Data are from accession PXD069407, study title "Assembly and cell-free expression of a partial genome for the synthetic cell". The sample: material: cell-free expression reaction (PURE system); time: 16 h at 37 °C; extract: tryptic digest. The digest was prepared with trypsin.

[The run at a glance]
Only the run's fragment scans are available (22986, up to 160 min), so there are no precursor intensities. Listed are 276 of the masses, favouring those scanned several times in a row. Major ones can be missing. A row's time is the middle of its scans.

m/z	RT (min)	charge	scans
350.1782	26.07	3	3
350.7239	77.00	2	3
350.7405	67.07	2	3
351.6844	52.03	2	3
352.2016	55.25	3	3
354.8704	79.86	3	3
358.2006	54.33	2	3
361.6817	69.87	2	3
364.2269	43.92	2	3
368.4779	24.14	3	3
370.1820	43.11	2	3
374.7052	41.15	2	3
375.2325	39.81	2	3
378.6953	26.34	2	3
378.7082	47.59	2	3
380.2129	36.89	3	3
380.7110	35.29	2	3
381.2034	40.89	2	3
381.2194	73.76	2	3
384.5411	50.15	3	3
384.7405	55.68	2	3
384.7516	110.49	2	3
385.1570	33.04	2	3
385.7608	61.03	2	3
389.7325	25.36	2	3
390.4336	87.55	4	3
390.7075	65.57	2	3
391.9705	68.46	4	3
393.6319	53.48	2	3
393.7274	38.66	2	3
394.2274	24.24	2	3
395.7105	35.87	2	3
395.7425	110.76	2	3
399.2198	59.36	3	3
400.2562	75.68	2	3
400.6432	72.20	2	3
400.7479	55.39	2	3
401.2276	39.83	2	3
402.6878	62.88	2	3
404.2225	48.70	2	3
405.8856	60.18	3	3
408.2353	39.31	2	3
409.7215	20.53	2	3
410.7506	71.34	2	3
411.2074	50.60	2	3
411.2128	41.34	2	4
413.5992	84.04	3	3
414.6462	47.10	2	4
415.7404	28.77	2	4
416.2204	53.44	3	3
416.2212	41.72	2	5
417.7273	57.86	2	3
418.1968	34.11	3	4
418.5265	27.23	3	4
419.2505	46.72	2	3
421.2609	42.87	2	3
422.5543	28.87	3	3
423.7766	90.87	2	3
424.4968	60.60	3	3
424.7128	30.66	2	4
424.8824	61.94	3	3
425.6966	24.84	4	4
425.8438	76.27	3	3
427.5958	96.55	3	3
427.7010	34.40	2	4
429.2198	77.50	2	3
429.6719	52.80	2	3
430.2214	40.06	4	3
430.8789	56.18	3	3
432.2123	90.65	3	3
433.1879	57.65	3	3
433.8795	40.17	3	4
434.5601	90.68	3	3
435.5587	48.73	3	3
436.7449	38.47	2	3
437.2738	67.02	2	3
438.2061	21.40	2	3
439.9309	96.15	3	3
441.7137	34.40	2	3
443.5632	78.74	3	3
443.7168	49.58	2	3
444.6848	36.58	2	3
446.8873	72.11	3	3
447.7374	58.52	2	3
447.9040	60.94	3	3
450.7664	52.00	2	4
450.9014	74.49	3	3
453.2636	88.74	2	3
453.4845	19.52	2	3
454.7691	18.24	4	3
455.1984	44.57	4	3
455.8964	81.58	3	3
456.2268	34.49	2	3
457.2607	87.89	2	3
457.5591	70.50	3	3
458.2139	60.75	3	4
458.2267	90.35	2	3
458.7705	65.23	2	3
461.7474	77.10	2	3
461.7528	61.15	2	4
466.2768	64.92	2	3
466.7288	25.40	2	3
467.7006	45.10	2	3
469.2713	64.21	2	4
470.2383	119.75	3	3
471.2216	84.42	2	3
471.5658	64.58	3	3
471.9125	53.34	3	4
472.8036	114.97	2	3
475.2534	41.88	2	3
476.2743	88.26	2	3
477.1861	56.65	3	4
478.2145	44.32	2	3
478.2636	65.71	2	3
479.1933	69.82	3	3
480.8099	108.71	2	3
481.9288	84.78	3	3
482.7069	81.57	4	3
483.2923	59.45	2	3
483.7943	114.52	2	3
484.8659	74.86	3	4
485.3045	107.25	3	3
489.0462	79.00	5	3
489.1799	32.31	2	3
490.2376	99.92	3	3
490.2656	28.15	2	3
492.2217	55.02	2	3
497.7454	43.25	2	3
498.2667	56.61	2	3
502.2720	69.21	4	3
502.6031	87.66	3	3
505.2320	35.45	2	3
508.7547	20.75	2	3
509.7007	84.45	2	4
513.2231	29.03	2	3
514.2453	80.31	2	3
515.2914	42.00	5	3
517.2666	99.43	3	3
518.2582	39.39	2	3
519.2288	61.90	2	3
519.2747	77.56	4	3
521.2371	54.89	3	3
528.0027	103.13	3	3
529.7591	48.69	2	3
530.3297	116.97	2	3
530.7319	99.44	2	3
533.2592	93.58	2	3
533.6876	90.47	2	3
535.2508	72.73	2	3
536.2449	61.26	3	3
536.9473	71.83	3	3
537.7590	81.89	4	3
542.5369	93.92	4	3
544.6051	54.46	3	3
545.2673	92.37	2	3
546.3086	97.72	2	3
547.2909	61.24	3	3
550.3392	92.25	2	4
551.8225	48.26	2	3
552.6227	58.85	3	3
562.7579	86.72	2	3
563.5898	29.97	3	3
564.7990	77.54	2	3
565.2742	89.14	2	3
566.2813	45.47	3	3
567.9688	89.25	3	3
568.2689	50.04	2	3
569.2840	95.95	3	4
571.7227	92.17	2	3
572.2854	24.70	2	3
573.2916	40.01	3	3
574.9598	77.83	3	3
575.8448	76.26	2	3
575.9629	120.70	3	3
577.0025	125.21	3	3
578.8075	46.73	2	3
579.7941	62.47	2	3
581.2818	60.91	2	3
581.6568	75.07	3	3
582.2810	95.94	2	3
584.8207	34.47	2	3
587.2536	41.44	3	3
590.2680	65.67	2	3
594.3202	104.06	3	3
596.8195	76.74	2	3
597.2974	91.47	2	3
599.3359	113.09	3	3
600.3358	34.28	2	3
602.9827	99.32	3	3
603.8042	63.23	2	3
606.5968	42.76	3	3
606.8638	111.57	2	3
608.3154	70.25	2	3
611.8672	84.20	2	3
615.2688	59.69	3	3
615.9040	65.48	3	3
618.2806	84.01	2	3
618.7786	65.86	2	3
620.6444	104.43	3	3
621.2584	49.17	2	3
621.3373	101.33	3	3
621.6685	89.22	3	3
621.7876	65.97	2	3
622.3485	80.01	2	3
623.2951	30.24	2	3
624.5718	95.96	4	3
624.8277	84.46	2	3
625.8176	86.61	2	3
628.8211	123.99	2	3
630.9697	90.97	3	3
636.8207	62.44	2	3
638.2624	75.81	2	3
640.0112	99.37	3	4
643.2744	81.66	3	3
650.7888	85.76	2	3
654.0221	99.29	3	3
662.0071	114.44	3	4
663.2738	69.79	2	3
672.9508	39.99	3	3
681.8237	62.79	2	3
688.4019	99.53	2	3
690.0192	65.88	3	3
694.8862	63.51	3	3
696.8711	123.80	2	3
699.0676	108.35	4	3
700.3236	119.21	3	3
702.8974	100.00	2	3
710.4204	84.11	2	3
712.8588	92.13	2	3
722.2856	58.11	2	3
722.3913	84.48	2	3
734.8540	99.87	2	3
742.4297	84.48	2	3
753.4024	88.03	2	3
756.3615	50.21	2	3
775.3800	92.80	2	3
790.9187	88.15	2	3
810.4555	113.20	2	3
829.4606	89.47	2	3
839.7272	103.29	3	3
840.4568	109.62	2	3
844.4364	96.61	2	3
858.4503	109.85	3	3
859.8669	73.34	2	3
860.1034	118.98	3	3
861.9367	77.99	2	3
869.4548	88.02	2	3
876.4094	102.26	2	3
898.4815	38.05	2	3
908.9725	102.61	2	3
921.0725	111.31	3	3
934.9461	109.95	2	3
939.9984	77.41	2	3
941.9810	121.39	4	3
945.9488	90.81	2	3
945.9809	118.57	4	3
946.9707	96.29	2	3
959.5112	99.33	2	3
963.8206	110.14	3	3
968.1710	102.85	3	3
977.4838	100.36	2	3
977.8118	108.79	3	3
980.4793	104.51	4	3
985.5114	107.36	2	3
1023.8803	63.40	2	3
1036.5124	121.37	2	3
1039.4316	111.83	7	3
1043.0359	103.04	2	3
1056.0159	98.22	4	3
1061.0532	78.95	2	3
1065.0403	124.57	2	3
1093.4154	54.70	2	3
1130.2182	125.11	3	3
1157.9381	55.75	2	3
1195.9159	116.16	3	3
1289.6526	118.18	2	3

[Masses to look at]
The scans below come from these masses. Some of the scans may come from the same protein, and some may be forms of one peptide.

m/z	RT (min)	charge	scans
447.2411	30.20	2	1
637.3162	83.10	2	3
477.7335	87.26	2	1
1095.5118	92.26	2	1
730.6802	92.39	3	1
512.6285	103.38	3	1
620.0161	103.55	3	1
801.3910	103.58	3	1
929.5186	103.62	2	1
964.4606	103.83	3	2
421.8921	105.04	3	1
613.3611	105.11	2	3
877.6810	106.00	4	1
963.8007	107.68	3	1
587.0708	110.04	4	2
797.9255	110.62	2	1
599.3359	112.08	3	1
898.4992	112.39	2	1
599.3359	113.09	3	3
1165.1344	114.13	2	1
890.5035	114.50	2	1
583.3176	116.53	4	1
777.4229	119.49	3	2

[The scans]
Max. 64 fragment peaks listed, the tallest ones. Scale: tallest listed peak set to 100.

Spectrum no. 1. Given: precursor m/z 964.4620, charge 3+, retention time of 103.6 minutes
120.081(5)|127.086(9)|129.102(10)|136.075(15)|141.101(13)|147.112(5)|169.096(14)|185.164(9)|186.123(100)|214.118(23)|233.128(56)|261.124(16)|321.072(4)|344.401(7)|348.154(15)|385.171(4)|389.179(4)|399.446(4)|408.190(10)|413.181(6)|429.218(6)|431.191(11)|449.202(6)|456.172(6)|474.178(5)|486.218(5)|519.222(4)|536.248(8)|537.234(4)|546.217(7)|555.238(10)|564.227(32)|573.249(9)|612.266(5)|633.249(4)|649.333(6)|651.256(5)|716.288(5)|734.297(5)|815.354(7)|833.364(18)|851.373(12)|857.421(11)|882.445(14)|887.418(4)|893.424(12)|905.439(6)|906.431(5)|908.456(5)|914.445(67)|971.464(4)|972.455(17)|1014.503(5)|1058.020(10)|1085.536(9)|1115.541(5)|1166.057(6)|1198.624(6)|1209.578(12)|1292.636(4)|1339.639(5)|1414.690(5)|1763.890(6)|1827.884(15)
Identified fragments:
147.112 → y1 +K
408.190 → y3 +M(ox)N
536.248 → y4 +Q
649.333 → y5 +L
857.421 → y7 +HA
429.218 → y7++
972.455 → y8 +D
1085.536 → y9 +I
1198.624 → y10 +L
1414.690 → y12 +SE
1827.884 → y17
914.445 → y17++
1014.503 → y19++ +TV
1058.020 → y20++ +S
1115.541 → y21++ +D
1166.057 → y22++ +T
1209.578 → y23++ +S
1339.639 → y25++ +PY
893.424 → y25+++
214.118 → b2 +NV
129.102 → y1-H2O
519.222 → y4-NH3
908.456 → y8-CH4SO
1763.890 → y17-CH4SO
882.445 → y17-CH4SO++
905.439 → y17-H2O++
186.123 → a2
233.128 → int PY-CO
261.124 → int PY
348.154 → int PYS
449.202 → int PYST
564.227 → int PYSTD
651.256 → int PYSTDS
136.075 → imm(Y)
Peptide call: NVPYSTDSTVPSASASELIDHALQM(ox)NK (prob. 0.99)
Source protein: Glycerol-3-phosphate acyltransferase (plsB, P0A7A7, Escherichia coli)

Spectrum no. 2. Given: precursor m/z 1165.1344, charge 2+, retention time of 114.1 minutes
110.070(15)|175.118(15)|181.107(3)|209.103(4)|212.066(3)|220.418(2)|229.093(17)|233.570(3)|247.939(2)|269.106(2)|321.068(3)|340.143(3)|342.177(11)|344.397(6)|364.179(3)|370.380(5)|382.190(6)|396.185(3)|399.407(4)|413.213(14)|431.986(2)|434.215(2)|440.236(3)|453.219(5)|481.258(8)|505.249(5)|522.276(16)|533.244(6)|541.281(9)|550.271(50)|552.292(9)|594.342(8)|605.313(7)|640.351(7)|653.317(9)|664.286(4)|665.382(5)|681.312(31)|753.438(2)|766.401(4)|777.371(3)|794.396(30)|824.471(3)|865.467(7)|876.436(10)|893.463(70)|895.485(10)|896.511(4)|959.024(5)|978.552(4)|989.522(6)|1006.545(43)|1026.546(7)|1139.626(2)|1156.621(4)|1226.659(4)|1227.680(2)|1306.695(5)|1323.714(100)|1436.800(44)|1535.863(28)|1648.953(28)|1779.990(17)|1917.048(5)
Identified fragments:
175.118 → y1 +R
440.236 → y3 +QH
541.281 → y4 +T
640.351 → y5 +V
753.438 → y6 +I
824.471 → y7 +A
1026.546 → y9 +MA
1139.626 → y10 +L
1226.659 → y11 +S
1323.714 → y12 +P
1436.800 → y13 +L
1535.863 → y14 +V
1648.953 → y15 +L
1779.990 → y16 +M
1917.048 → y17 +H
959.024 → y17++
229.093 → b2 +NN
342.177 → b3 +I
413.213 → b4 +A
550.271 → b5 +H
681.312 → b6 +M
794.396 → b7 +L
893.463 → b8 +V
1006.545 → b9 +L
1306.695 → y12-NH3
212.066 → b2-NH3
396.185 → b4-NH3
533.244 → b5-NH3
664.286 → b6-NH3
777.371 → b7-NH3
876.436 → b8-NH3
989.522 → b9-NH3
522.276 → a5
653.317 → a6
766.401 → a7
865.467 → a8
978.552 → a9
1156.621 → parent-NH3++
181.107 → int AH-CO
209.103 → int AH
269.106 → int HM
340.143 → int AHM
382.190 → int HML
481.258 → int HMLV
110.070 → imm(H)
Peptide call: NNIAHMLVLPSLMAAIVTQHR (prob. 0.99)
Source protein: Glycerol-3-phosphate acyltransferase (plsB, P0A7A7, Escherichia coli)

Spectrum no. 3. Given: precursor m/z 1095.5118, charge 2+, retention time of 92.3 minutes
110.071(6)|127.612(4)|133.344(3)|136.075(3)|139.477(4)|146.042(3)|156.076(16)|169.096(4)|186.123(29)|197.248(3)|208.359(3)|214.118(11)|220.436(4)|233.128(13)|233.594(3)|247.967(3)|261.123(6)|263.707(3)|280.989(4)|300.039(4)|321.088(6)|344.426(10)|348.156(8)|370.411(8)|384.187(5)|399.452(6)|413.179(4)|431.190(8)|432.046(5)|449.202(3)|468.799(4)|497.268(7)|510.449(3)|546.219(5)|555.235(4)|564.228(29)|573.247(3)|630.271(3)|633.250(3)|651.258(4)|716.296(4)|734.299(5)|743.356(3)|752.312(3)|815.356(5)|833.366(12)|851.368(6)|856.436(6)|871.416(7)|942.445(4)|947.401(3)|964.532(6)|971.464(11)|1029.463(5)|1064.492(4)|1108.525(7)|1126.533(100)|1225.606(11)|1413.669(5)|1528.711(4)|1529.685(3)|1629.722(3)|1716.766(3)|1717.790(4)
Compared with scan 1, this peptide measures about 701.36 Da lighter. Recurring here: scan 1's b2. Moved by the same mass: that scan's y9 to 384.187 (y3 here), y10 to 497.268 (y4 here), y17 to 1126.533 (y11 here).
Identified fragments:
156.076 → y1 +H
384.187 → y3 +ID
497.268 → y4 +L
871.416 → y8
942.445 → y9 +A
1126.533 → y11 +PS
1225.606 → y12 +V
1413.669 → y14 +ST
1528.711 → y15 +D
1716.766 → y17 +ST
214.118 → b2 +NV
1064.492 → b10
1108.525 → y11-H2O
947.401 → b9-H2O
186.123 → a2
233.128 → int PY-CO
261.123 → int PY
348.156 → int PYS
449.202 → int PYST
564.228 → int PYSTD
651.258 → int PYSTDS
110.071 → imm(H)
136.075 → imm(Y)
Peptide call: NVPYSTDSTVPSASASELIDH (prob. 0.99)
Source protein: Glycerol-3-phosphate acyltransferase (plsB, P0A7A7, Escherichia coli)

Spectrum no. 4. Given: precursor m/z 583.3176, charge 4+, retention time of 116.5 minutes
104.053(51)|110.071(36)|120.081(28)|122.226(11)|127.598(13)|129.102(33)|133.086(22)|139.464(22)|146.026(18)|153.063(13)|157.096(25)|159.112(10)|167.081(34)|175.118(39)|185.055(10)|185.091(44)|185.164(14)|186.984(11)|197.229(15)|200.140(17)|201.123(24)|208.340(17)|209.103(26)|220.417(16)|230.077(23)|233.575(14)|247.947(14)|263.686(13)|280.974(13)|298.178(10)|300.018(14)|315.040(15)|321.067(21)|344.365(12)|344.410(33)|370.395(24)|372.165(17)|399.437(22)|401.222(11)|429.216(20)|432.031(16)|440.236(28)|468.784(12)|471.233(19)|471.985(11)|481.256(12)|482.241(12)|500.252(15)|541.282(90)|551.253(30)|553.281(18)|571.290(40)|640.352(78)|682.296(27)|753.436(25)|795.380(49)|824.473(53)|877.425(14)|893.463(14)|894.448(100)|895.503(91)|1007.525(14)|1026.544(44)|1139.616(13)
Against scan 2, the neutral mass is about 0.99 Da heavier. Shared peaks include scan 2's y1, y3, y4, y5, y6, y7 and y9. Shifted by that mass: that scan's b2 to 230.077, b5 to 551.253, b6 to 682.296, b7 to 795.380, b8 to 894.448.
Identified fragments:
175.118 → y1 +R
440.236 → y3 +QH
541.282 → y4 +T
640.352 → y5 +V
753.436 → y6 +I
824.473 → y7 +A
895.503 → y8 +A
1026.544 → y9 +M
230.077 → b2 +NN(deam)
551.253 → b5 +IAH
682.296 → b6 +M
795.380 → b7 +L
894.448 → b8 +V
1007.525 → b9 +L
877.425 → b8-NH3
157.096 → int PS-CO
167.081 → int PS-H2O
185.091 → int PS
201.123 → int SL
209.103 → int AH
298.178 → int LPS
429.216 → int PSLM
481.256 → int HMLV
500.252 → int PSLMA
571.290 → int PSLMAA
104.053 → imm(M)
110.071 → imm(H)
Peptide call: NN(deam)IAHMLVLPSLMAAIVTQHR (prob. 0.55) or N(deam)NIAHMLVLPSLMAAIVTQHR (prob. 0.40)
Positional isomers that this scan does not fully resolve.
Source protein: Glycerol-3-phosphate acyltransferase (plsB, P0A7A7, Escherichia coli)

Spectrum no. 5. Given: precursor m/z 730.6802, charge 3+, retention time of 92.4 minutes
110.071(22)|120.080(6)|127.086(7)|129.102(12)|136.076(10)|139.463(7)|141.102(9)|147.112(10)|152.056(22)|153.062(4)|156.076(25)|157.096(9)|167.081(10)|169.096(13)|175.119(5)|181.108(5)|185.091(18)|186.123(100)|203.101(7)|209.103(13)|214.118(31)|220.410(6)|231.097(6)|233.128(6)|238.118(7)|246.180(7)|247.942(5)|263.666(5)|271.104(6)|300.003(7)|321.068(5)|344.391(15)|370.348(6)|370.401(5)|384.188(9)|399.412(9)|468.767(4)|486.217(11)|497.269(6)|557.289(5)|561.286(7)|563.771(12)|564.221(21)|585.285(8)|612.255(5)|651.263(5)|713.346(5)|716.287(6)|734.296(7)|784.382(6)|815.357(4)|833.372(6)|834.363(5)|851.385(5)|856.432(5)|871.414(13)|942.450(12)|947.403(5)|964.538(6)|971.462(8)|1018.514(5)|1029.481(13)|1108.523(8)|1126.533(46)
The same neutral mass as scan 3, at another charge and at about the same time. Shared peaks include scan 3's b2, y1, y3, y4, y8, y9 and y11.
Identified fragments:
156.076 → y1 +H
271.104 → y2 +D
384.188 → y3 +I
497.269 → y4 +L
713.346 → y6 +SE
784.382 → y7 +A
871.414 → y8 +S
942.450 → y9 +A
1029.481 → y10 +S
1126.533 → y11 +P
563.771 → y11++
214.118 → b2 +NV
1108.523 → y11-H2O
947.403 → b9-H2O
186.123 → a2
157.096 → int PS-CO
167.081 → int PS-H2O
185.091 → int PS
651.263 → int PYSTDS
110.071 → imm(H)
136.076 → imm(Y)
Peptide call: NVPYSTDSTVPSASASELIDH (prob. 0.99)
Source protein: Glycerol-3-phosphate acyltransferase (plsB, P0A7A7, Escherichia coli)

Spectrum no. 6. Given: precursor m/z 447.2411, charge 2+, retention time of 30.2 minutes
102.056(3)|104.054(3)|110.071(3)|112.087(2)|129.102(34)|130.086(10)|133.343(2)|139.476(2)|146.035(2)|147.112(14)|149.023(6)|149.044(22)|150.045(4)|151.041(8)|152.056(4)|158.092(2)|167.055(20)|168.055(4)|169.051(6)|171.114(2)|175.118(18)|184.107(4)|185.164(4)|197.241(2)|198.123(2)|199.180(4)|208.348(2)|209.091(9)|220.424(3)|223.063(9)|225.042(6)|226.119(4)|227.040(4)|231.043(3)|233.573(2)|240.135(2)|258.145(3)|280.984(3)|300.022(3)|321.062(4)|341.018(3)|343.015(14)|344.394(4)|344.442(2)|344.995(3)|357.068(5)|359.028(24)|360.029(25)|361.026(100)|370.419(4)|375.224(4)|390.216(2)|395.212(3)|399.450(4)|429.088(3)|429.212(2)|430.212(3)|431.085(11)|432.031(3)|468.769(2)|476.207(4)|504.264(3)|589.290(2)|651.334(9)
Identified fragments:
147.112 → y1 +K
375.224 → y3 +VE
504.264 → y4 +E
651.334 → y5 +F
390.216 → b3 +NKF
129.102 → y1-H2O
130.086 → y1-NH3
258.145 → y2-H2O
226.119 → b2-NH3
102.056 → imm(E)
Peptide call: NKFEVEK (prob. 0.70) or other (prob. 0.30)
Source protein: Glycerol-3-phosphate acyltransferase (plsB, P0A7A7, Escherichia coli), if the peptide is right

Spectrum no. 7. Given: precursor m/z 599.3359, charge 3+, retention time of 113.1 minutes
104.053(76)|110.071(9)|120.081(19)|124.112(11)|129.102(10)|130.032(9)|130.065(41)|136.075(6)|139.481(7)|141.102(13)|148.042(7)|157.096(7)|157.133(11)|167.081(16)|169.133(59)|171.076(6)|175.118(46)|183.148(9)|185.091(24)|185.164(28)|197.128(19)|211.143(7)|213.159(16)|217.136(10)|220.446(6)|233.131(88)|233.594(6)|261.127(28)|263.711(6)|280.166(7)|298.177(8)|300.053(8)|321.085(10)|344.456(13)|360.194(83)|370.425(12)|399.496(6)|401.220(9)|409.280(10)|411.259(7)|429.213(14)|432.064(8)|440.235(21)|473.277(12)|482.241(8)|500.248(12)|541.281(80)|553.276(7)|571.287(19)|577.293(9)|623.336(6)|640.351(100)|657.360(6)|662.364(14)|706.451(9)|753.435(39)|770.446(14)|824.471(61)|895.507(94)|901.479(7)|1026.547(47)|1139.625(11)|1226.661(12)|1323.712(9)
Against scan 2, the neutral mass is about 533.27 Da lighter. Recurring here: that scan's y4, y5, y6, y7, y9, y10, y11 and y12. Shifted by that mass: scan 2's b7 to 261.127 (b2 here), b8 to 360.194 (b3 here), b9 to 473.277 (b4 here).
Identified fragments:
175.118 → y1 +R
440.235 → y3 +QH
541.281 → y4 +T
640.351 → y5 +V
753.435 → y6 +I
824.471 → y7 +A
895.507 → y8 +A
1026.547 → y9 +M
1139.625 → y10 +L
1226.661 → y11 +S
1323.712 → y12 +P
662.364 → y12++
261.127 → b2 +M(ox)L
360.194 → b3 +V
473.277 → b4 +L
657.360 → b6 +PS
770.446 → b7 +L
901.479 → b8 +M
197.128 → b2-CH4SO
409.280 → b4-CH4SO
706.451 → b7-CH4SO
233.131 → a2
157.096 → int PS-CO
167.081 → int PS-H2O
183.148 → int LP-CO
185.091 → int PS
185.164 → int LV-CO
211.143 → int LP
213.159 → int LV
280.166 → int LPS-H2O
298.177 → int LPS
411.259 → int LPSL
429.213 → int PSLM
500.248 → int PSLMA
571.287 → int PSLMAA
104.053 → imm(M)
110.071 → imm(H)
Peptide call: M(ox)LVLPSLMAAIVTQHR (prob. 0.99)
Source protein: Glycerol-3-phosphate acyltransferase (plsB, P0A7A7, Escherichia coli)

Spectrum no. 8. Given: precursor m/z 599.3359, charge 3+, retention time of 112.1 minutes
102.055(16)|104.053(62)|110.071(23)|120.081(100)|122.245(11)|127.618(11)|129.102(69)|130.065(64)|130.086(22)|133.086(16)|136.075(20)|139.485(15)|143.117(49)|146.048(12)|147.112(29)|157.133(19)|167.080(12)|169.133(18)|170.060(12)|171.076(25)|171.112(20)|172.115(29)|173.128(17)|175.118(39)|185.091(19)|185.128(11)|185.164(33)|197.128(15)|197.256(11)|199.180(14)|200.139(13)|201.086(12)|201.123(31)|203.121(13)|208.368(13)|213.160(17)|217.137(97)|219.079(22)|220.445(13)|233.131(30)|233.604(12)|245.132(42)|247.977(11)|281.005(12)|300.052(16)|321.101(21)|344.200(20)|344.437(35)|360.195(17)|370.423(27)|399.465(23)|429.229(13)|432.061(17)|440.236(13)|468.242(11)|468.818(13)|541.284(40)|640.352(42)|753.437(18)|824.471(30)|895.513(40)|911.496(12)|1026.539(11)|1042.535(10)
The same precursor as scan 7. A modification may sit on another residue here, which would move the fragments between the two sites. The peaks in common include scan 7's y1, y3, y4, y5, y6, y7 and y8.
Identified fragments:
175.118 → y1 +R
440.236 → y3 +QH
541.284 → y4 +T
640.352 → y5 +V
753.437 → y6 +I
824.471 → y7 +A
895.513 → y8 +A
245.132 → b2 +ML
344.200 → b3 +V
217.137 → a2
104.053 → imm(M)
110.071 → imm(H)
Peptide call: MLVLPSLM(ox)AAIVTQHR (prob. 0.95)
Source protein: Glycerol-3-phosphate acyltransferase (plsB, P0A7A7, Escherichia coli)

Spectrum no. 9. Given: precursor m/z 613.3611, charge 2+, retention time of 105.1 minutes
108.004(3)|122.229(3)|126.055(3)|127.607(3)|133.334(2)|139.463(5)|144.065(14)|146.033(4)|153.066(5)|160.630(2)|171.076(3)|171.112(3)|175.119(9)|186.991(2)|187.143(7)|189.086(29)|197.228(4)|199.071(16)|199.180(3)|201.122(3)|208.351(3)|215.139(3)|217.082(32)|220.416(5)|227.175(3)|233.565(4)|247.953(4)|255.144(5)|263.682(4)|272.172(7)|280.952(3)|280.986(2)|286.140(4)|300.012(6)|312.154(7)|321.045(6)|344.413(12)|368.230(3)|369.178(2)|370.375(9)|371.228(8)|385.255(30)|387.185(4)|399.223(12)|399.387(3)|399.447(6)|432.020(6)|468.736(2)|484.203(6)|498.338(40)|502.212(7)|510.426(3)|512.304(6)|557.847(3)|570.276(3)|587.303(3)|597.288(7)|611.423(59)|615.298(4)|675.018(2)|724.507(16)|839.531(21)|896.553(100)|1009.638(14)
Identified fragments:
175.119 → y1 +R
272.172 → y2 +P
385.255 → y3 +L
498.338 → y4 +I
611.423 → y5 +I
724.507 → y6 +I
839.531 → y7 +D
896.553 → y8 +G
1009.638 → y9 +I
217.082 → b2 +DT
387.185 → b4 +IG
502.212 → b5 +D
615.298 → b6 +I
255.144 → y2-NH3
368.230 → y3-NH3
199.071 → b2-H2O
312.154 → b3-H2O
369.178 → b4-H2O
484.203 → b5-H2O
597.288 → b6-H2O
189.086 → a2
587.303 → a6
171.112 → int IG
187.143 → int TI-CO
199.180 → int II-CO
215.139 → int TI
227.175 → int II
286.140 → int IGD
399.223 → int IGDI
Peptide call: DTIGDIIILPR (prob. 0.99)
Source protein: Glycerol-3-phosphate acyltransferase (plsB, P0A7A7, Escherichia coli)

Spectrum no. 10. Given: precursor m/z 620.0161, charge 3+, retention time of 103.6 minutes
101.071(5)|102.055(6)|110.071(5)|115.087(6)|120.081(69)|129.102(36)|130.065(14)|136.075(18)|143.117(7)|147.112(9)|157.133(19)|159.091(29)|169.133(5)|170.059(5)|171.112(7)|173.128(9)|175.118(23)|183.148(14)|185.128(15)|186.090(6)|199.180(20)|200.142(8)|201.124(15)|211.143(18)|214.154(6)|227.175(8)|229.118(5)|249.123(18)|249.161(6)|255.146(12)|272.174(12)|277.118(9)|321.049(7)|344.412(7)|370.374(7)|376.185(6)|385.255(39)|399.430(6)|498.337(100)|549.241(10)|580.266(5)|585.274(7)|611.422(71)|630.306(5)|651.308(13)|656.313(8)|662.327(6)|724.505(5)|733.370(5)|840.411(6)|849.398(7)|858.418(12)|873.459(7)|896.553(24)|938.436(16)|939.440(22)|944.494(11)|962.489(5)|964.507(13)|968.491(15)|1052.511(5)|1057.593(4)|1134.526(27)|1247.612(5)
Relative to scan 9, this peptide measures about 632.32 Da heavier. The peaks in common include that scan's y1, y2, y3, y4, y5, y6 and y8. Moved by the same mass: scan 9's b2 to 849.398 (b7 here), b5 to 1134.526 (b10 here), b6 to 1247.612 (b11 here).
Identified fragments:
175.118 → y1 +R
272.174 → y2 +P
385.255 → y3 +L
498.337 → y4 +I
611.422 → y5 +I
724.505 → y6 +I
896.553 → y8 +GD
277.118 → b2 +FE
376.185 → b3 +V
849.398 → b7
962.489 → b8 +I
1134.526 → b10 +GD
1247.612 → b11 +I
255.146 → y2-NH3
249.123 → a2
143.117 → int IG-CO
171.112 → int IG
183.148 → int LP-CO
199.180 → int II-CO
201.124 → int EV-CO
211.143 → int LP
227.175 → int II
229.118 → int EV
102.055 → imm(E)
120.081 → imm(F)
Peptide call: FEVEKDTIGDIIILPR (prob. 0.99)
Source protein: Glycerol-3-phosphate acyltransferase (plsB, P0A7A7, Escherichia coli)

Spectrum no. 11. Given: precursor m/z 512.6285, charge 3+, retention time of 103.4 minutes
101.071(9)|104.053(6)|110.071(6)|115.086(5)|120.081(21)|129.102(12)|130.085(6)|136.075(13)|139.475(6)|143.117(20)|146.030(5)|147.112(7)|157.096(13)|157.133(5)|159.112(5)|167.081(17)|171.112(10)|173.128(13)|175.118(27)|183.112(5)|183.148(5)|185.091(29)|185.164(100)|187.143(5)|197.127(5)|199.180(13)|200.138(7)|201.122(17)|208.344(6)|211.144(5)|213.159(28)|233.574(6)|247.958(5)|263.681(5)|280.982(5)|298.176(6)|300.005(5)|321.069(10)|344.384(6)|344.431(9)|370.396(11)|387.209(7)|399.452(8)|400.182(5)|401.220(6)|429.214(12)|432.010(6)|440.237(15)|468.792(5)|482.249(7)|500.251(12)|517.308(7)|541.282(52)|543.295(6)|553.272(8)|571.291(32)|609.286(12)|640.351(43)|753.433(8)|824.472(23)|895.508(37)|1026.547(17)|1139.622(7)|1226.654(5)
Relative to scan 2, this peptide measures about 793.39 Da lighter. Shared peaks include that scan's y3, y4, y5, y6, y7, y9, y10 and y11. Moved by the same mass: that scan's b9 to 213.159 (b2 here).
Identified fragments:
175.118 → y1 +R
440.237 → y3 +QH
541.282 → y4 +T
640.351 → y5 +V
753.433 → y6 +I
824.472 → y7 +A
895.508 → y8 +A
1026.547 → y9 +M
1139.622 → y10 +L
1226.654 → y11 +S
213.159 → b2 +VL
185.164 → a2
157.096 → int PS-CO
167.081 → int PS-H2O
173.128 → int SL-CO
183.112 → int SL-H2O
183.148 → int LP-CO
185.091 → int PS
201.122 → int SL
211.144 → int LP
298.176 → int LPS
429.214 → int PSLM
500.251 → int PSLMA
571.291 → int PSLMAA
101.071 → imm(Q)
104.053 → imm(M)
110.071 → imm(H)
Peptide call: VLPSLMAAIVTQHR (prob. 0.99)
Source protein: Glycerol-3-phosphate acyltransferase (plsB, P0A7A7, Escherichia coli)

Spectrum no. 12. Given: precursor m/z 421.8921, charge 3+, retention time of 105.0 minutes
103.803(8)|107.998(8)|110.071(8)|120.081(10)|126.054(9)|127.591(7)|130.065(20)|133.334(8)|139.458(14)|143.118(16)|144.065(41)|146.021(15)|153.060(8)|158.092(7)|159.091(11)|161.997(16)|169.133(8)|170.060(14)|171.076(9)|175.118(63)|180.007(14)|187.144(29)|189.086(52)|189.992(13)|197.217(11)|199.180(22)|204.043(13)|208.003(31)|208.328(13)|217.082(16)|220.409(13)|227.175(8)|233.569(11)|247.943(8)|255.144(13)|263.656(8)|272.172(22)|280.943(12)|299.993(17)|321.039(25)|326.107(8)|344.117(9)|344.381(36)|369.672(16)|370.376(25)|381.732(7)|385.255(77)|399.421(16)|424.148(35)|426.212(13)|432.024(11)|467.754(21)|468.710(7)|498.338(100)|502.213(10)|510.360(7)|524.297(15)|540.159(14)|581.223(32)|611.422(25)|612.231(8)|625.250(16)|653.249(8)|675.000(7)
Relative to scan 9, this peptide measures about 37.95 Da heavier. Recurring here: scan 9's b2, y1, y2, y3, y4 and y5. Shifted by that mass: that scan's b5 to 540.159, b6 to 653.249.
Identified fragments:
175.118 → y1 +R
272.172 → y2 +P
385.255 → y3 +L
498.338 → y4 +I
611.422 → y5 +I
467.754 → y8++ +GD(ca)I
524.297 → y9++ +I
217.082 → b2 +DT
540.159 → b5 +IGD(ca)
653.249 → b6 +I
158.092 → y1-NH3
255.144 → y2-NH3
189.086 → a2
625.250 → a6
Peptide call: DTIGDIIILPR + a calcium ion in place of two protons (+37.947 Da) (site open) (prob. 0.90)
Source protein: Glycerol-3-phosphate acyltransferase (plsB, P0A7A7, Escherichia coli)

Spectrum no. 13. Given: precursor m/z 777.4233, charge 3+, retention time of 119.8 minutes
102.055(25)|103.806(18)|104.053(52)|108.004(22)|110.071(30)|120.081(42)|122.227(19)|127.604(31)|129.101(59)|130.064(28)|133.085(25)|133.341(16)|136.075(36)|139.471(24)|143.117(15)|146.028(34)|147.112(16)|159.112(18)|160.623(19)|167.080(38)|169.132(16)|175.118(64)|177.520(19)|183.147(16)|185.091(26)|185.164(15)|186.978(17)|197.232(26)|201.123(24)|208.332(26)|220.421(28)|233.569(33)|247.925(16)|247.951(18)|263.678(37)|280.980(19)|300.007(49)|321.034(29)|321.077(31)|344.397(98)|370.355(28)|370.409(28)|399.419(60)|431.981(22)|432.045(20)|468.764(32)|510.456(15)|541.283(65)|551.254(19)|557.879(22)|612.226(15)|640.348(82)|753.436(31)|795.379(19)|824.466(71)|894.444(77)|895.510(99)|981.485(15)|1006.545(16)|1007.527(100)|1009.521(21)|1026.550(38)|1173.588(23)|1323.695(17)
Compared with scan 2, the neutral mass is about 0.99 Da heavier. Recurring here: that scan's y1, y4, y5, y6, y7, y9 and y12. Shifted by that mass: that scan's b5 to 551.254, b7 to 795.379, b8 to 894.444, b9 to 1007.527.
Identified fragments:
175.118 → y1 +R
541.283 → y4 +TQH
640.348 → y5 +V
753.436 → y6 +I
824.466 → y7 +A
895.510 → y8 +A
1026.550 → y9 +M
1323.695 → y12 +PSL
551.254 → b5
795.379 → b7 +ML
894.444 → b8 +V
1007.527 → b9 +L
1009.521 → y9-NH3
1173.588 → b11-H2O
104.053 → imm(M)
110.071 → imm(H)
Peptide call: NN(deam)IAHMLVLPSLMAAIVTQHR (prob. 0.50) or N(deam)NIAHMLVLPSLMAAIVTQHR (prob. 0.45)
Positional isomers that this scan does not fully resolve.
Source protein: Glycerol-3-phosphate acyltransferase (plsB, P0A7A7, Escherichia coli)

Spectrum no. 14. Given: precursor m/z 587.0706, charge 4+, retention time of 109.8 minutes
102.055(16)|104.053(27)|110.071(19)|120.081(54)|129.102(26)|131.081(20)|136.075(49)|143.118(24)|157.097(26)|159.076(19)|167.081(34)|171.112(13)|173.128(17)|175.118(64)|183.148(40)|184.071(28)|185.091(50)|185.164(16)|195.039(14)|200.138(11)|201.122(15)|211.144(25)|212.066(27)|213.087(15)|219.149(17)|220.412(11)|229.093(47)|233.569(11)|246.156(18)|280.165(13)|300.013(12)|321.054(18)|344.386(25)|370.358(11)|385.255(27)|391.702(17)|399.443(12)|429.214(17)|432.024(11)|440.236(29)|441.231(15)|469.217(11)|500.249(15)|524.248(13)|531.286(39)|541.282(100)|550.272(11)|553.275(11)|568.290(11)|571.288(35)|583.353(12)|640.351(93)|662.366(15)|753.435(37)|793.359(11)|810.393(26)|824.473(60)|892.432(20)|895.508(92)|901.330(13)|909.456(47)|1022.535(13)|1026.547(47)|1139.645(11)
Relative to scan 2, this peptide measures about 16.00 Da heavier. Shared peaks include scan 2's y1, y3, y4, y5, y6, y7, y9 and y10. Moved by the same mass: that scan's b7 to 810.393, b8 to 909.456, b9 to 1022.535.
Identified fragments:
175.118 → y1 +R
440.236 → y3 +QH
541.282 → y4 +T
640.351 → y5 +V
753.435 → y6 +I
824.473 → y7 +A
895.508 → y8 +A
1026.547 → y9 +M
1139.645 → y10 +L
662.366 → y12++ +PS
229.093 → b2 +NN
550.272 → b5 +IAH
810.393 → b7 +M(ox)L
909.456 → b8 +V
1022.535 → b9 +L
212.066 → b2-NH3
793.359 → b7-NH3
892.432 → b8-NH3
157.097 → int PS-CO
167.081 → int PS-H2O
173.128 → int SL-CO
183.148 → int LP-CO
185.091 → int PS
201.122 → int SL
211.144 → int LP
429.214 → int PSLM
500.249 → int PSLMA
571.288 → int PSLMAA
104.053 → imm(M)
110.071 → imm(H)
Peptide call: NNIAHM(ox)LVLPSLMAAIVTQHR (prob. 0.99)
Source protein: Glycerol-3-phosphate acyltransferase (plsB, P0A7A7, Escherichia coli)

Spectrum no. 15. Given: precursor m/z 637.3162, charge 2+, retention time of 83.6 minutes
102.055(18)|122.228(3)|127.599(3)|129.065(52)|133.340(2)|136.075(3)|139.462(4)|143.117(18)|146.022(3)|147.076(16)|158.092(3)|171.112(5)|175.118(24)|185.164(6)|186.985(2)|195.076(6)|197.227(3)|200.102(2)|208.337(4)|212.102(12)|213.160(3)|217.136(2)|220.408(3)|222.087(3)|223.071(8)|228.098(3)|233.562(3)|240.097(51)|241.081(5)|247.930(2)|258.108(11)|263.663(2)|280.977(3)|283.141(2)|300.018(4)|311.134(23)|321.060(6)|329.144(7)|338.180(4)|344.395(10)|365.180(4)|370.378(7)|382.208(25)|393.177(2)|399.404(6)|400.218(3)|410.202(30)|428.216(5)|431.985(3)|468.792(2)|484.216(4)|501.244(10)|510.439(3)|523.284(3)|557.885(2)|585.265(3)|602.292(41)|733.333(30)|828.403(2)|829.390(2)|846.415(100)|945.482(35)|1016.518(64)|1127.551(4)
Identified fragments:
175.118 → y1 +R
338.180 → y2 +Y
501.244 → y3 +Y
602.292 → y4 +T
733.333 → y5 +M
846.415 → y6 +L
945.482 → y7 +V
1016.518 → y8 +A
258.108 → b2 +EQ
329.144 → b3 +A
428.216 → b4 +V
158.092 → y1-NH3
484.216 → y3-NH3
585.265 → y4-NH3
828.403 → y6-H2O
829.390 → y6-NH3
1127.551 → y9-NH3
240.097 → b2-H2O
241.081 → b2-NH3
311.134 → b3-H2O
410.202 → b4-H2O
523.284 → b5-H2O
102.055 → a1
400.218 → a4
143.117 → int AV-CO
171.112 → int AV
185.164 → int VL-CO
200.102 → int QA
213.160 → int VL
136.075 → imm(Y)
Peptide call: EQAVLMTYYR (prob. 0.99)
Source protein: Glycerol-3-phosphate acyltransferase (plsB, P0A7A7, Escherichia coli)

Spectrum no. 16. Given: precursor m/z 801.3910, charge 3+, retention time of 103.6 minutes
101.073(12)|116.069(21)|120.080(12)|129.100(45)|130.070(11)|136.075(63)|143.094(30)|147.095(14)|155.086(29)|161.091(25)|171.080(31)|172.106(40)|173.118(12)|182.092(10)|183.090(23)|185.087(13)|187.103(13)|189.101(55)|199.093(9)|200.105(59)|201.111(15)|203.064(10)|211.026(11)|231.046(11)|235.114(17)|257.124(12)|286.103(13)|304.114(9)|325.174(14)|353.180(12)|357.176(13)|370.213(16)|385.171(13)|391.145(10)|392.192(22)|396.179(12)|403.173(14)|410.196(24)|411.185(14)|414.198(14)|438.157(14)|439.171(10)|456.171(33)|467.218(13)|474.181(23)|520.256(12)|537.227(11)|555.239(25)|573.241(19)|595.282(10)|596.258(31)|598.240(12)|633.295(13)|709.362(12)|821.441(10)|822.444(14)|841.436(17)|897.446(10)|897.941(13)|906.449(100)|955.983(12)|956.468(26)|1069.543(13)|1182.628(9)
Identified fragments:
392.192 → y3 +MNK
520.256 → y4 +Q
841.436 → y7 +HAL
956.468 → y8 +D
1069.543 → y9 +I
1182.628 → y10 +L
906.449 → y17++
955.983 → y18++ +V
304.114 → b3 +STD
391.145 → b4 +S
897.446 → y17-H2O++
897.941 → y17-NH3++
286.103 → b3-H2O
474.181 → b5-H2O
161.091 → a2
414.198 → int PSASA
Peptide call: STDSTVPSASASELIDHALQMNK (prob. 0.90)
Source protein: Glycerol-3-phosphate acyltransferase (plsB, P0A7A7, Escherichia coli)

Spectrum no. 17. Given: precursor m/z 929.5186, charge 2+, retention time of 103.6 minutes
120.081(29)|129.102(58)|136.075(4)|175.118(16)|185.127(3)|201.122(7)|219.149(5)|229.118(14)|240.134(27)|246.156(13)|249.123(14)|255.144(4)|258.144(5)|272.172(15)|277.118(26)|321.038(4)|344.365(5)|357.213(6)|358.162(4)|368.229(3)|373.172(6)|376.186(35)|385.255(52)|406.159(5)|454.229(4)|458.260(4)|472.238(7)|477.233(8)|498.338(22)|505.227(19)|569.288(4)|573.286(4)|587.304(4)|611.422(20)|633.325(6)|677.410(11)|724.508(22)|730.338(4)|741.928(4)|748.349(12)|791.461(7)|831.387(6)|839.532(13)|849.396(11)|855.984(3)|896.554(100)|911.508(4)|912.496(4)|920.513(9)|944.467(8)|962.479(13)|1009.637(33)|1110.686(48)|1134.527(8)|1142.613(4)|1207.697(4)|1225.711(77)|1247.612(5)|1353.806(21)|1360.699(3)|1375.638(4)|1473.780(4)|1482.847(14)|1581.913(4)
Same neutral mass as scan 10, at another charge and at about the same time. Recurring here: scan 10's b11, y1, y2, y3, y4, y5, y6 and y8.
Identified fragments:
175.118 → y1 +R
272.172 → y2 +P
385.255 → y3 +L
498.338 → y4 +I
611.422 → y5 +I
724.508 → y6 +I
839.532 → y7 +D
896.554 → y8 +G
1009.637 → y9 +I
1110.686 → y10 +T
1225.711 → y11 +D
1353.806 → y12 +K
677.410 → y12++
1482.847 → y13 +E
741.928 → y13++
1581.913 → y14 +V
791.461 → y14++
855.984 → y15++ +E
277.118 → b2 +FE
376.186 → b3 +V
505.227 → b4 +E
633.325 → b5 +K
748.349 → b6 +D
849.396 → b7 +T
962.479 → b8 +I
1134.527 → b10 +GD
1247.612 → b11 +I
1360.699 → b12 +I
1473.780 → b13 +I
255.144 → y2-NH3
368.229 → y3-NH3
1207.697 → y11-H2O
730.338 → b6-H2O
831.387 → b7-H2O
944.467 → b8-H2O
249.123 → a2
477.233 → a4
920.513 → parent-H2O++
201.122 → int EV-CO
229.118 → int EV
240.134 → int EK-H2O
258.144 → int EK
357.213 → int VEK
358.162 → int EVE
373.172 → int EKD
458.260 → int KDTI
472.238 → int VEKD
120.081 → imm(F)
Peptide call: FEVEKDTIGDIIILPR (prob. 0.99)
Source protein: Glycerol-3-phosphate acyltransferase (plsB, P0A7A7, Escherichia coli)

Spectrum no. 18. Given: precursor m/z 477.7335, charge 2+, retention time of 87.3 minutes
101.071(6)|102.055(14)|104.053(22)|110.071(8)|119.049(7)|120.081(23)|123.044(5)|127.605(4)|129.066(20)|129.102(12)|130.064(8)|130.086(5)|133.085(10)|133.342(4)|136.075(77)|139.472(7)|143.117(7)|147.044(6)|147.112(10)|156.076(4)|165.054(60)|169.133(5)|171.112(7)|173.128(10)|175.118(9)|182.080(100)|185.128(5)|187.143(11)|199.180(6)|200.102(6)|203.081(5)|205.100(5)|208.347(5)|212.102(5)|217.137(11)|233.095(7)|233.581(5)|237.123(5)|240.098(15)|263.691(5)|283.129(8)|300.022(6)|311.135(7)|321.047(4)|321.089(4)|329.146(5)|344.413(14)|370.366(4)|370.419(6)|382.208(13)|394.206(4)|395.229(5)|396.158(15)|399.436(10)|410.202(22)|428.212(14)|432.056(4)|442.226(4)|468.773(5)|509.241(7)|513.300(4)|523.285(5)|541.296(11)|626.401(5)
Compared with scan 15, the neutral mass is about 319.17 Da lighter. Shared peaks include that scan's b3 and b4. Shifted by that mass: scan 15's y3 to 182.080 (y1 here), y4 to 283.129 (y2 here).
Identified fragments:
182.080 → y1 +Y
283.129 → y2 +T
329.146 → b3 +EQA
428.212 → b4 +V
541.296 → b5 +L
396.158 → y3-H2O
509.241 → y4-H2O
240.098 → b2-H2O
311.135 → b3-H2O
410.202 → b4-H2O
523.285 → b5-H2O
102.055 → a1
513.300 → a5
143.117 → int AV-CO
171.112 → int AV
200.102 → int QA
205.100 → int MT-CO
233.095 → int MT
101.071 → imm(Q)
104.053 → imm(M)
136.075 → imm(Y)
Peptide call: EQAVLMTY (prob. 0.99)
Source protein: Glycerol-3-phosphate acyltransferase (plsB, P0A7A7, Escherichia coli)

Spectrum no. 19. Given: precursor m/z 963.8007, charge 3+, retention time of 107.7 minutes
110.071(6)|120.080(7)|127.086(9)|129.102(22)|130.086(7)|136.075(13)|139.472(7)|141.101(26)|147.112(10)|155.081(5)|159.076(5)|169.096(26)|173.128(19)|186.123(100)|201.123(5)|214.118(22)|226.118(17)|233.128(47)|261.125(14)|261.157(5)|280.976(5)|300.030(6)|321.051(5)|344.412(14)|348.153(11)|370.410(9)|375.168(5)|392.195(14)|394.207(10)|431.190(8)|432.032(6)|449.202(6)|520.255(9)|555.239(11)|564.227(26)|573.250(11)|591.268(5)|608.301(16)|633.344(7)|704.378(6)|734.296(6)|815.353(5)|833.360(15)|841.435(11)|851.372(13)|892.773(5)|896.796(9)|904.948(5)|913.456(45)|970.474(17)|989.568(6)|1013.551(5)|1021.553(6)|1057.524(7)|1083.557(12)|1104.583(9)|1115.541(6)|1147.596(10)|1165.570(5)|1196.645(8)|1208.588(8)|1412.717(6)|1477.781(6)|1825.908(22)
Identified fragments: no ion series assigned
Peptide call: not identified

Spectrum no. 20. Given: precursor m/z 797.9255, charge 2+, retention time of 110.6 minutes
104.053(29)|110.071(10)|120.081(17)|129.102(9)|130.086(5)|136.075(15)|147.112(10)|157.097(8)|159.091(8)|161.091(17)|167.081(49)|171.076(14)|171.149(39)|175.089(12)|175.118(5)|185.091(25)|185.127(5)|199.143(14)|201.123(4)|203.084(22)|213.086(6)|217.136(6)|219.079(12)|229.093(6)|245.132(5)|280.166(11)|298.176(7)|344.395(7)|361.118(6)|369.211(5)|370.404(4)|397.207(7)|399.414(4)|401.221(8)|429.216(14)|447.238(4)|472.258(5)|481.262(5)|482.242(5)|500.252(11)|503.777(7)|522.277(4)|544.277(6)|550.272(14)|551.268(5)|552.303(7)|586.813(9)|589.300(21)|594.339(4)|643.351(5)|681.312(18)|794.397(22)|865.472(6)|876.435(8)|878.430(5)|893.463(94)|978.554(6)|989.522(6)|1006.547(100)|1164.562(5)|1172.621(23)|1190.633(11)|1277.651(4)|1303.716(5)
Against scan 2, this peptide measures about 734.42 Da lighter. Recurring here: that scan's b2, b5, b6, b7, b8 and b9. Shifted by that mass: scan 2's y12 to 589.300 (y6 here).
Identified fragments:
161.091 → y2 +AA
589.300 → y6
229.093 → b2 +NN
550.272 → b5 +IAH
681.312 → b6 +M
794.397 → b7 +L
893.463 → b8 +V
447.238 → b8++
1006.547 → b9 +L
503.777 → b9++
552.303 → b10++ +P
1190.633 → b11 +S
1303.716 → b12 +L
876.435 → b8-NH3
989.522 → b9-NH3
1172.621 → b11-H2O
586.813 → b11-H2O++
643.351 → b12-H2O++
522.277 → a5
865.472 → a8
978.554 → a9
157.097 → int PS-CO
167.081 → int PS-H2O
175.089 → int MA-CO
185.091 → int PS
185.127 → int IA
201.123 → int SL
203.084 → int MA
217.136 → int ML-CO
245.132 → int ML
280.166 → int LPS-H2O
298.176 → int LPS
429.216 → int PSLM
500.252 → int PSLMA
104.053 → imm(M)
110.071 → imm(H)
Peptide call: NNIAHMLVLPSLMAA (prob. 0.99)
Source protein: Glycerol-3-phosphate acyltransferase (plsB, P0A7A7, Escherichia coli)

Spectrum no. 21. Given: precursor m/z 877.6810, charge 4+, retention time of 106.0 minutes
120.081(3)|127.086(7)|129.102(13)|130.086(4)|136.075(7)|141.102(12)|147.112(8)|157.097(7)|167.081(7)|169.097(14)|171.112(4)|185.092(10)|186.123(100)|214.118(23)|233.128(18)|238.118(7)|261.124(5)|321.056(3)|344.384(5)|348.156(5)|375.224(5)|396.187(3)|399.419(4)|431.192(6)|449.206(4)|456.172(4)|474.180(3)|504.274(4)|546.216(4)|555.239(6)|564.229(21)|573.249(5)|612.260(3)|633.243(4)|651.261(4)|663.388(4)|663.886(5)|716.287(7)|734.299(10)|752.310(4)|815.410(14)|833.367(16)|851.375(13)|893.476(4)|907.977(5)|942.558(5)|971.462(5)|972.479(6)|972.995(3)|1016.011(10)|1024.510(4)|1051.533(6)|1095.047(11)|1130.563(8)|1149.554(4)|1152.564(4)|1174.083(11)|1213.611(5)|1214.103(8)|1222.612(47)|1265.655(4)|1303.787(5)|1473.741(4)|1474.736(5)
Compared with scan 5, the neutral mass is about 1317.68 Da heavier. The peaks in common include that scan's b2. Moved by the same mass, divided by the ion's charge: scan 5's y1 to 1473.741 (y12 here), y11++ to 1222.612 (y22++ here).
Identified fragments:
147.112 → y1 +K
375.224 → y3 +VE
504.274 → y4 +E
893.476 → y7 +NKF
1024.510 → y8 +M
1152.564 → y9 +Q
1265.655 → y10 +L
1473.741 → y12 +HA
907.977 → y15++ +LID
1016.011 → y17++ +SE
1051.533 → y18++ +A
1095.047 → y19++ +S
1130.563 → y20++ +A
1174.083 → y21++ +S
1222.612 → y22++ +P
815.410 → y22+++
214.118 → b2 +NV
129.102 → y1-H2O
130.086 → y1-NH3
1213.611 → y22-H2O++
1214.103 → y22-NH3++
186.123 → a2
157.097 → int PS-CO
167.081 → int PS-H2O
185.092 → int PS
233.128 → int PY-CO
261.124 → int PY
348.156 → int PYS
449.206 → int PYST
564.229 → int PYSTD
651.261 → int PYSTDS
120.081 → imm(F)
136.075 → imm(Y)
1474.736 → y12 isotope
Peptide call: NVPYSTDSTVPSASASELIDHALQMNKFEVEK (prob. 0.99)
Source protein: Glycerol-3-phosphate acyltransferase (plsB, P0A7A7, Escherichia coli)

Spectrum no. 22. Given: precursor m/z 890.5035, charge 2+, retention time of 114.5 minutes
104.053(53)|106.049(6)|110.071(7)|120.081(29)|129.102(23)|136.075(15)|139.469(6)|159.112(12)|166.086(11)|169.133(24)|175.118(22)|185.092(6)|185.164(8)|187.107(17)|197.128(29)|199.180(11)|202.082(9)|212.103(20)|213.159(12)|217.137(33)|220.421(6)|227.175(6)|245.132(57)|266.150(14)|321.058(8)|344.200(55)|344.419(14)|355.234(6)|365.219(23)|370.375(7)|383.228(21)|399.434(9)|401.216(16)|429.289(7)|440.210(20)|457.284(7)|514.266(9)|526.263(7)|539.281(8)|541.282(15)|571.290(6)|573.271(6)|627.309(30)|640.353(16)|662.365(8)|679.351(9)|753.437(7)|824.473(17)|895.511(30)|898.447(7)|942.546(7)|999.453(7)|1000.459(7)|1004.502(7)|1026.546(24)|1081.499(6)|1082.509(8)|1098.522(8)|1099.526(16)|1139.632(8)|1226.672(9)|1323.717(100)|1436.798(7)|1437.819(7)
Against scan 7, the neutral mass is about 15.99 Da lighter. Recurring here: scan 7's y6, y7, y8, y9, y10, y11, y12 and y12++. Moved by the same mass: that scan's b2 to 245.132, b3 to 344.200, b4 to 457.284.
Identified fragments:
175.118 → y1 +R
541.282 → y4 +TQH
640.353 → y5 +V
753.437 → y6 +I
824.473 → y7 +A
895.511 → y8 +A
1026.546 → y9 +M
1139.632 → y10 +L
1226.672 → y11 +S
1323.717 → y12 +P
662.365 → y12++
1436.798 → y13 +L
245.132 → b2 +ML
344.200 → b3 +V
457.284 → b4 +L
217.137 → a2
429.289 → a4
185.092 → int PS
185.164 → int LV-CO
213.159 → int LV
355.234 → int AAIV
571.290 → int PSLMAA
104.053 → imm(M)
110.071 → imm(H)
Peptide call: MLVLPSLMAAIVTQHR (prob. 0.99)
Source protein: Glycerol-3-phosphate acyltransferase (plsB, P0A7A7, Escherichia coli)

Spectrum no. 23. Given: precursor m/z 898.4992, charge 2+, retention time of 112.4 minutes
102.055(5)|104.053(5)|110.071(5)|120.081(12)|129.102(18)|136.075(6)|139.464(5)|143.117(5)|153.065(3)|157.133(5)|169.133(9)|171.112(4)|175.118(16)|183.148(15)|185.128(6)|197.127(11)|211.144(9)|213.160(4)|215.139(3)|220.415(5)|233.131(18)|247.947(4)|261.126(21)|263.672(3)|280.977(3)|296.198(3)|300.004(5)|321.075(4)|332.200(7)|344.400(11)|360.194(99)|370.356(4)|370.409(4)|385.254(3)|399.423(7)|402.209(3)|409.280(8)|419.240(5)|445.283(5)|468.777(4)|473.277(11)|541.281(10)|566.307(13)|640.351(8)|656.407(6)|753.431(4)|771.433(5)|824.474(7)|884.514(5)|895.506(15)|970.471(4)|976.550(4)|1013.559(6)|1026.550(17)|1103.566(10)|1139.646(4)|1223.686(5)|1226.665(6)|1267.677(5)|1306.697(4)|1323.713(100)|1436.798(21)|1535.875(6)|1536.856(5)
The same neutral mass as scan 7, at another charge. Shared peaks include scan 7's y5, y6, y7, y8, y9, y10, y11 and y12.
Identified fragments:
175.118 → y1 +R
541.281 → y4 +TQH
640.351 → y5 +V
753.431 → y6 +I
824.474 → y7 +A
895.506 → y8 +A
1026.550 → y9 +M
1139.646 → y10 +L
1226.665 → y11 +S
1323.713 → y12 +P
1436.798 → y13 +L
1535.875 → y14 +V
261.126 → b2 +M(ox)L
360.194 → b3 +V
473.277 → b4 +L
1306.697 → y12-NH3
197.127 → b2-CH4SO
296.198 → b3-CH4SO
409.280 → b4-CH4SO
233.131 → a2
332.200 → a3
445.283 → a4
157.133 → int AI-CO
183.148 → int LP-CO
185.128 → int AI
211.144 → int LP
213.160 → int LV
104.053 → imm(M)
110.071 → imm(H)
Peptide call: M(ox)LVLPSLMAAIVTQHR (prob. 0.99)
Source protein: Glycerol-3-phosphate acyltransferase (plsB, P0A7A7, Escherichia coli)

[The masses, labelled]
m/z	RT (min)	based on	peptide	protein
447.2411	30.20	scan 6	NKFEVEK (uncertain)	plsB, if the peptide is right
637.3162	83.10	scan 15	EQAVLMTYYR	plsB
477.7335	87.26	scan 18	EQAVLMTY	plsB
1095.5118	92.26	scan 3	NVPYSTDSTVPSASASELIDH	plsB
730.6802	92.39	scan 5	NVPYSTDSTVPSASASELIDH	plsB
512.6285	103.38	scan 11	VLPSLMAAIVTQHR	plsB
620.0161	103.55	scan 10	FEVEKDTIGDIIILPR	plsB
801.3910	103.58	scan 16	STDSTVPSASASELIDHALQMNK	plsB
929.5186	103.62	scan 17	FEVEKDTIGDIIILPR	plsB
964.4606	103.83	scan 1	NVPYSTDSTVPSASASELIDHALQM(ox)NK	plsB
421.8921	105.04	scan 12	DTIGDIIILPR with a calcium ion in place of two protons (+37.947 Da) (unlocalised)	plsB
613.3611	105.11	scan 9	DTIGDIIILPR	plsB
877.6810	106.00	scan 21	NVPYSTDSTVPSASASELIDHALQMNKFEVEK	plsB
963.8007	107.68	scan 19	unknown	-
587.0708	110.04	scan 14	NNIAHM(ox)LVLPSLMAAIVTQHR	plsB
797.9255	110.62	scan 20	NNIAHMLVLPSLMAA	plsB
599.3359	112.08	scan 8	MLVLPSLM(ox)AAIVTQHR	plsB
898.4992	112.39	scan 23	M(ox)LVLPSLMAAIVTQHR	plsB
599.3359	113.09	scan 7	M(ox)LVLPSLMAAIVTQHR	plsB
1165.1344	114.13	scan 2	NNIAHMLVLPSLMAAIVTQHR	plsB
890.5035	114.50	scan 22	MLVLPSLMAAIVTQHR	plsB
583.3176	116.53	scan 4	NN(deam)IAHMLVLPSLMAAIVTQHR (site uncertain)	plsB
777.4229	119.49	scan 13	NN(deam)IAHMLVLPSLMAAIVTQHR (site uncertain)	plsB

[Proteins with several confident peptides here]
- Scans 1, 2, 3, 4, 5, 7, 8, 9, 10, 11, 12, 13, 14, 15, 16, 17, 18, 20, 21, 22 and 23: 12 peptides of Glycerol-3-phosphate acyltransferase (plsB, P0A7A7, Escherichia coli). These scans cover residues 558-631 of its 807 residues. Scan 6 may belong here too.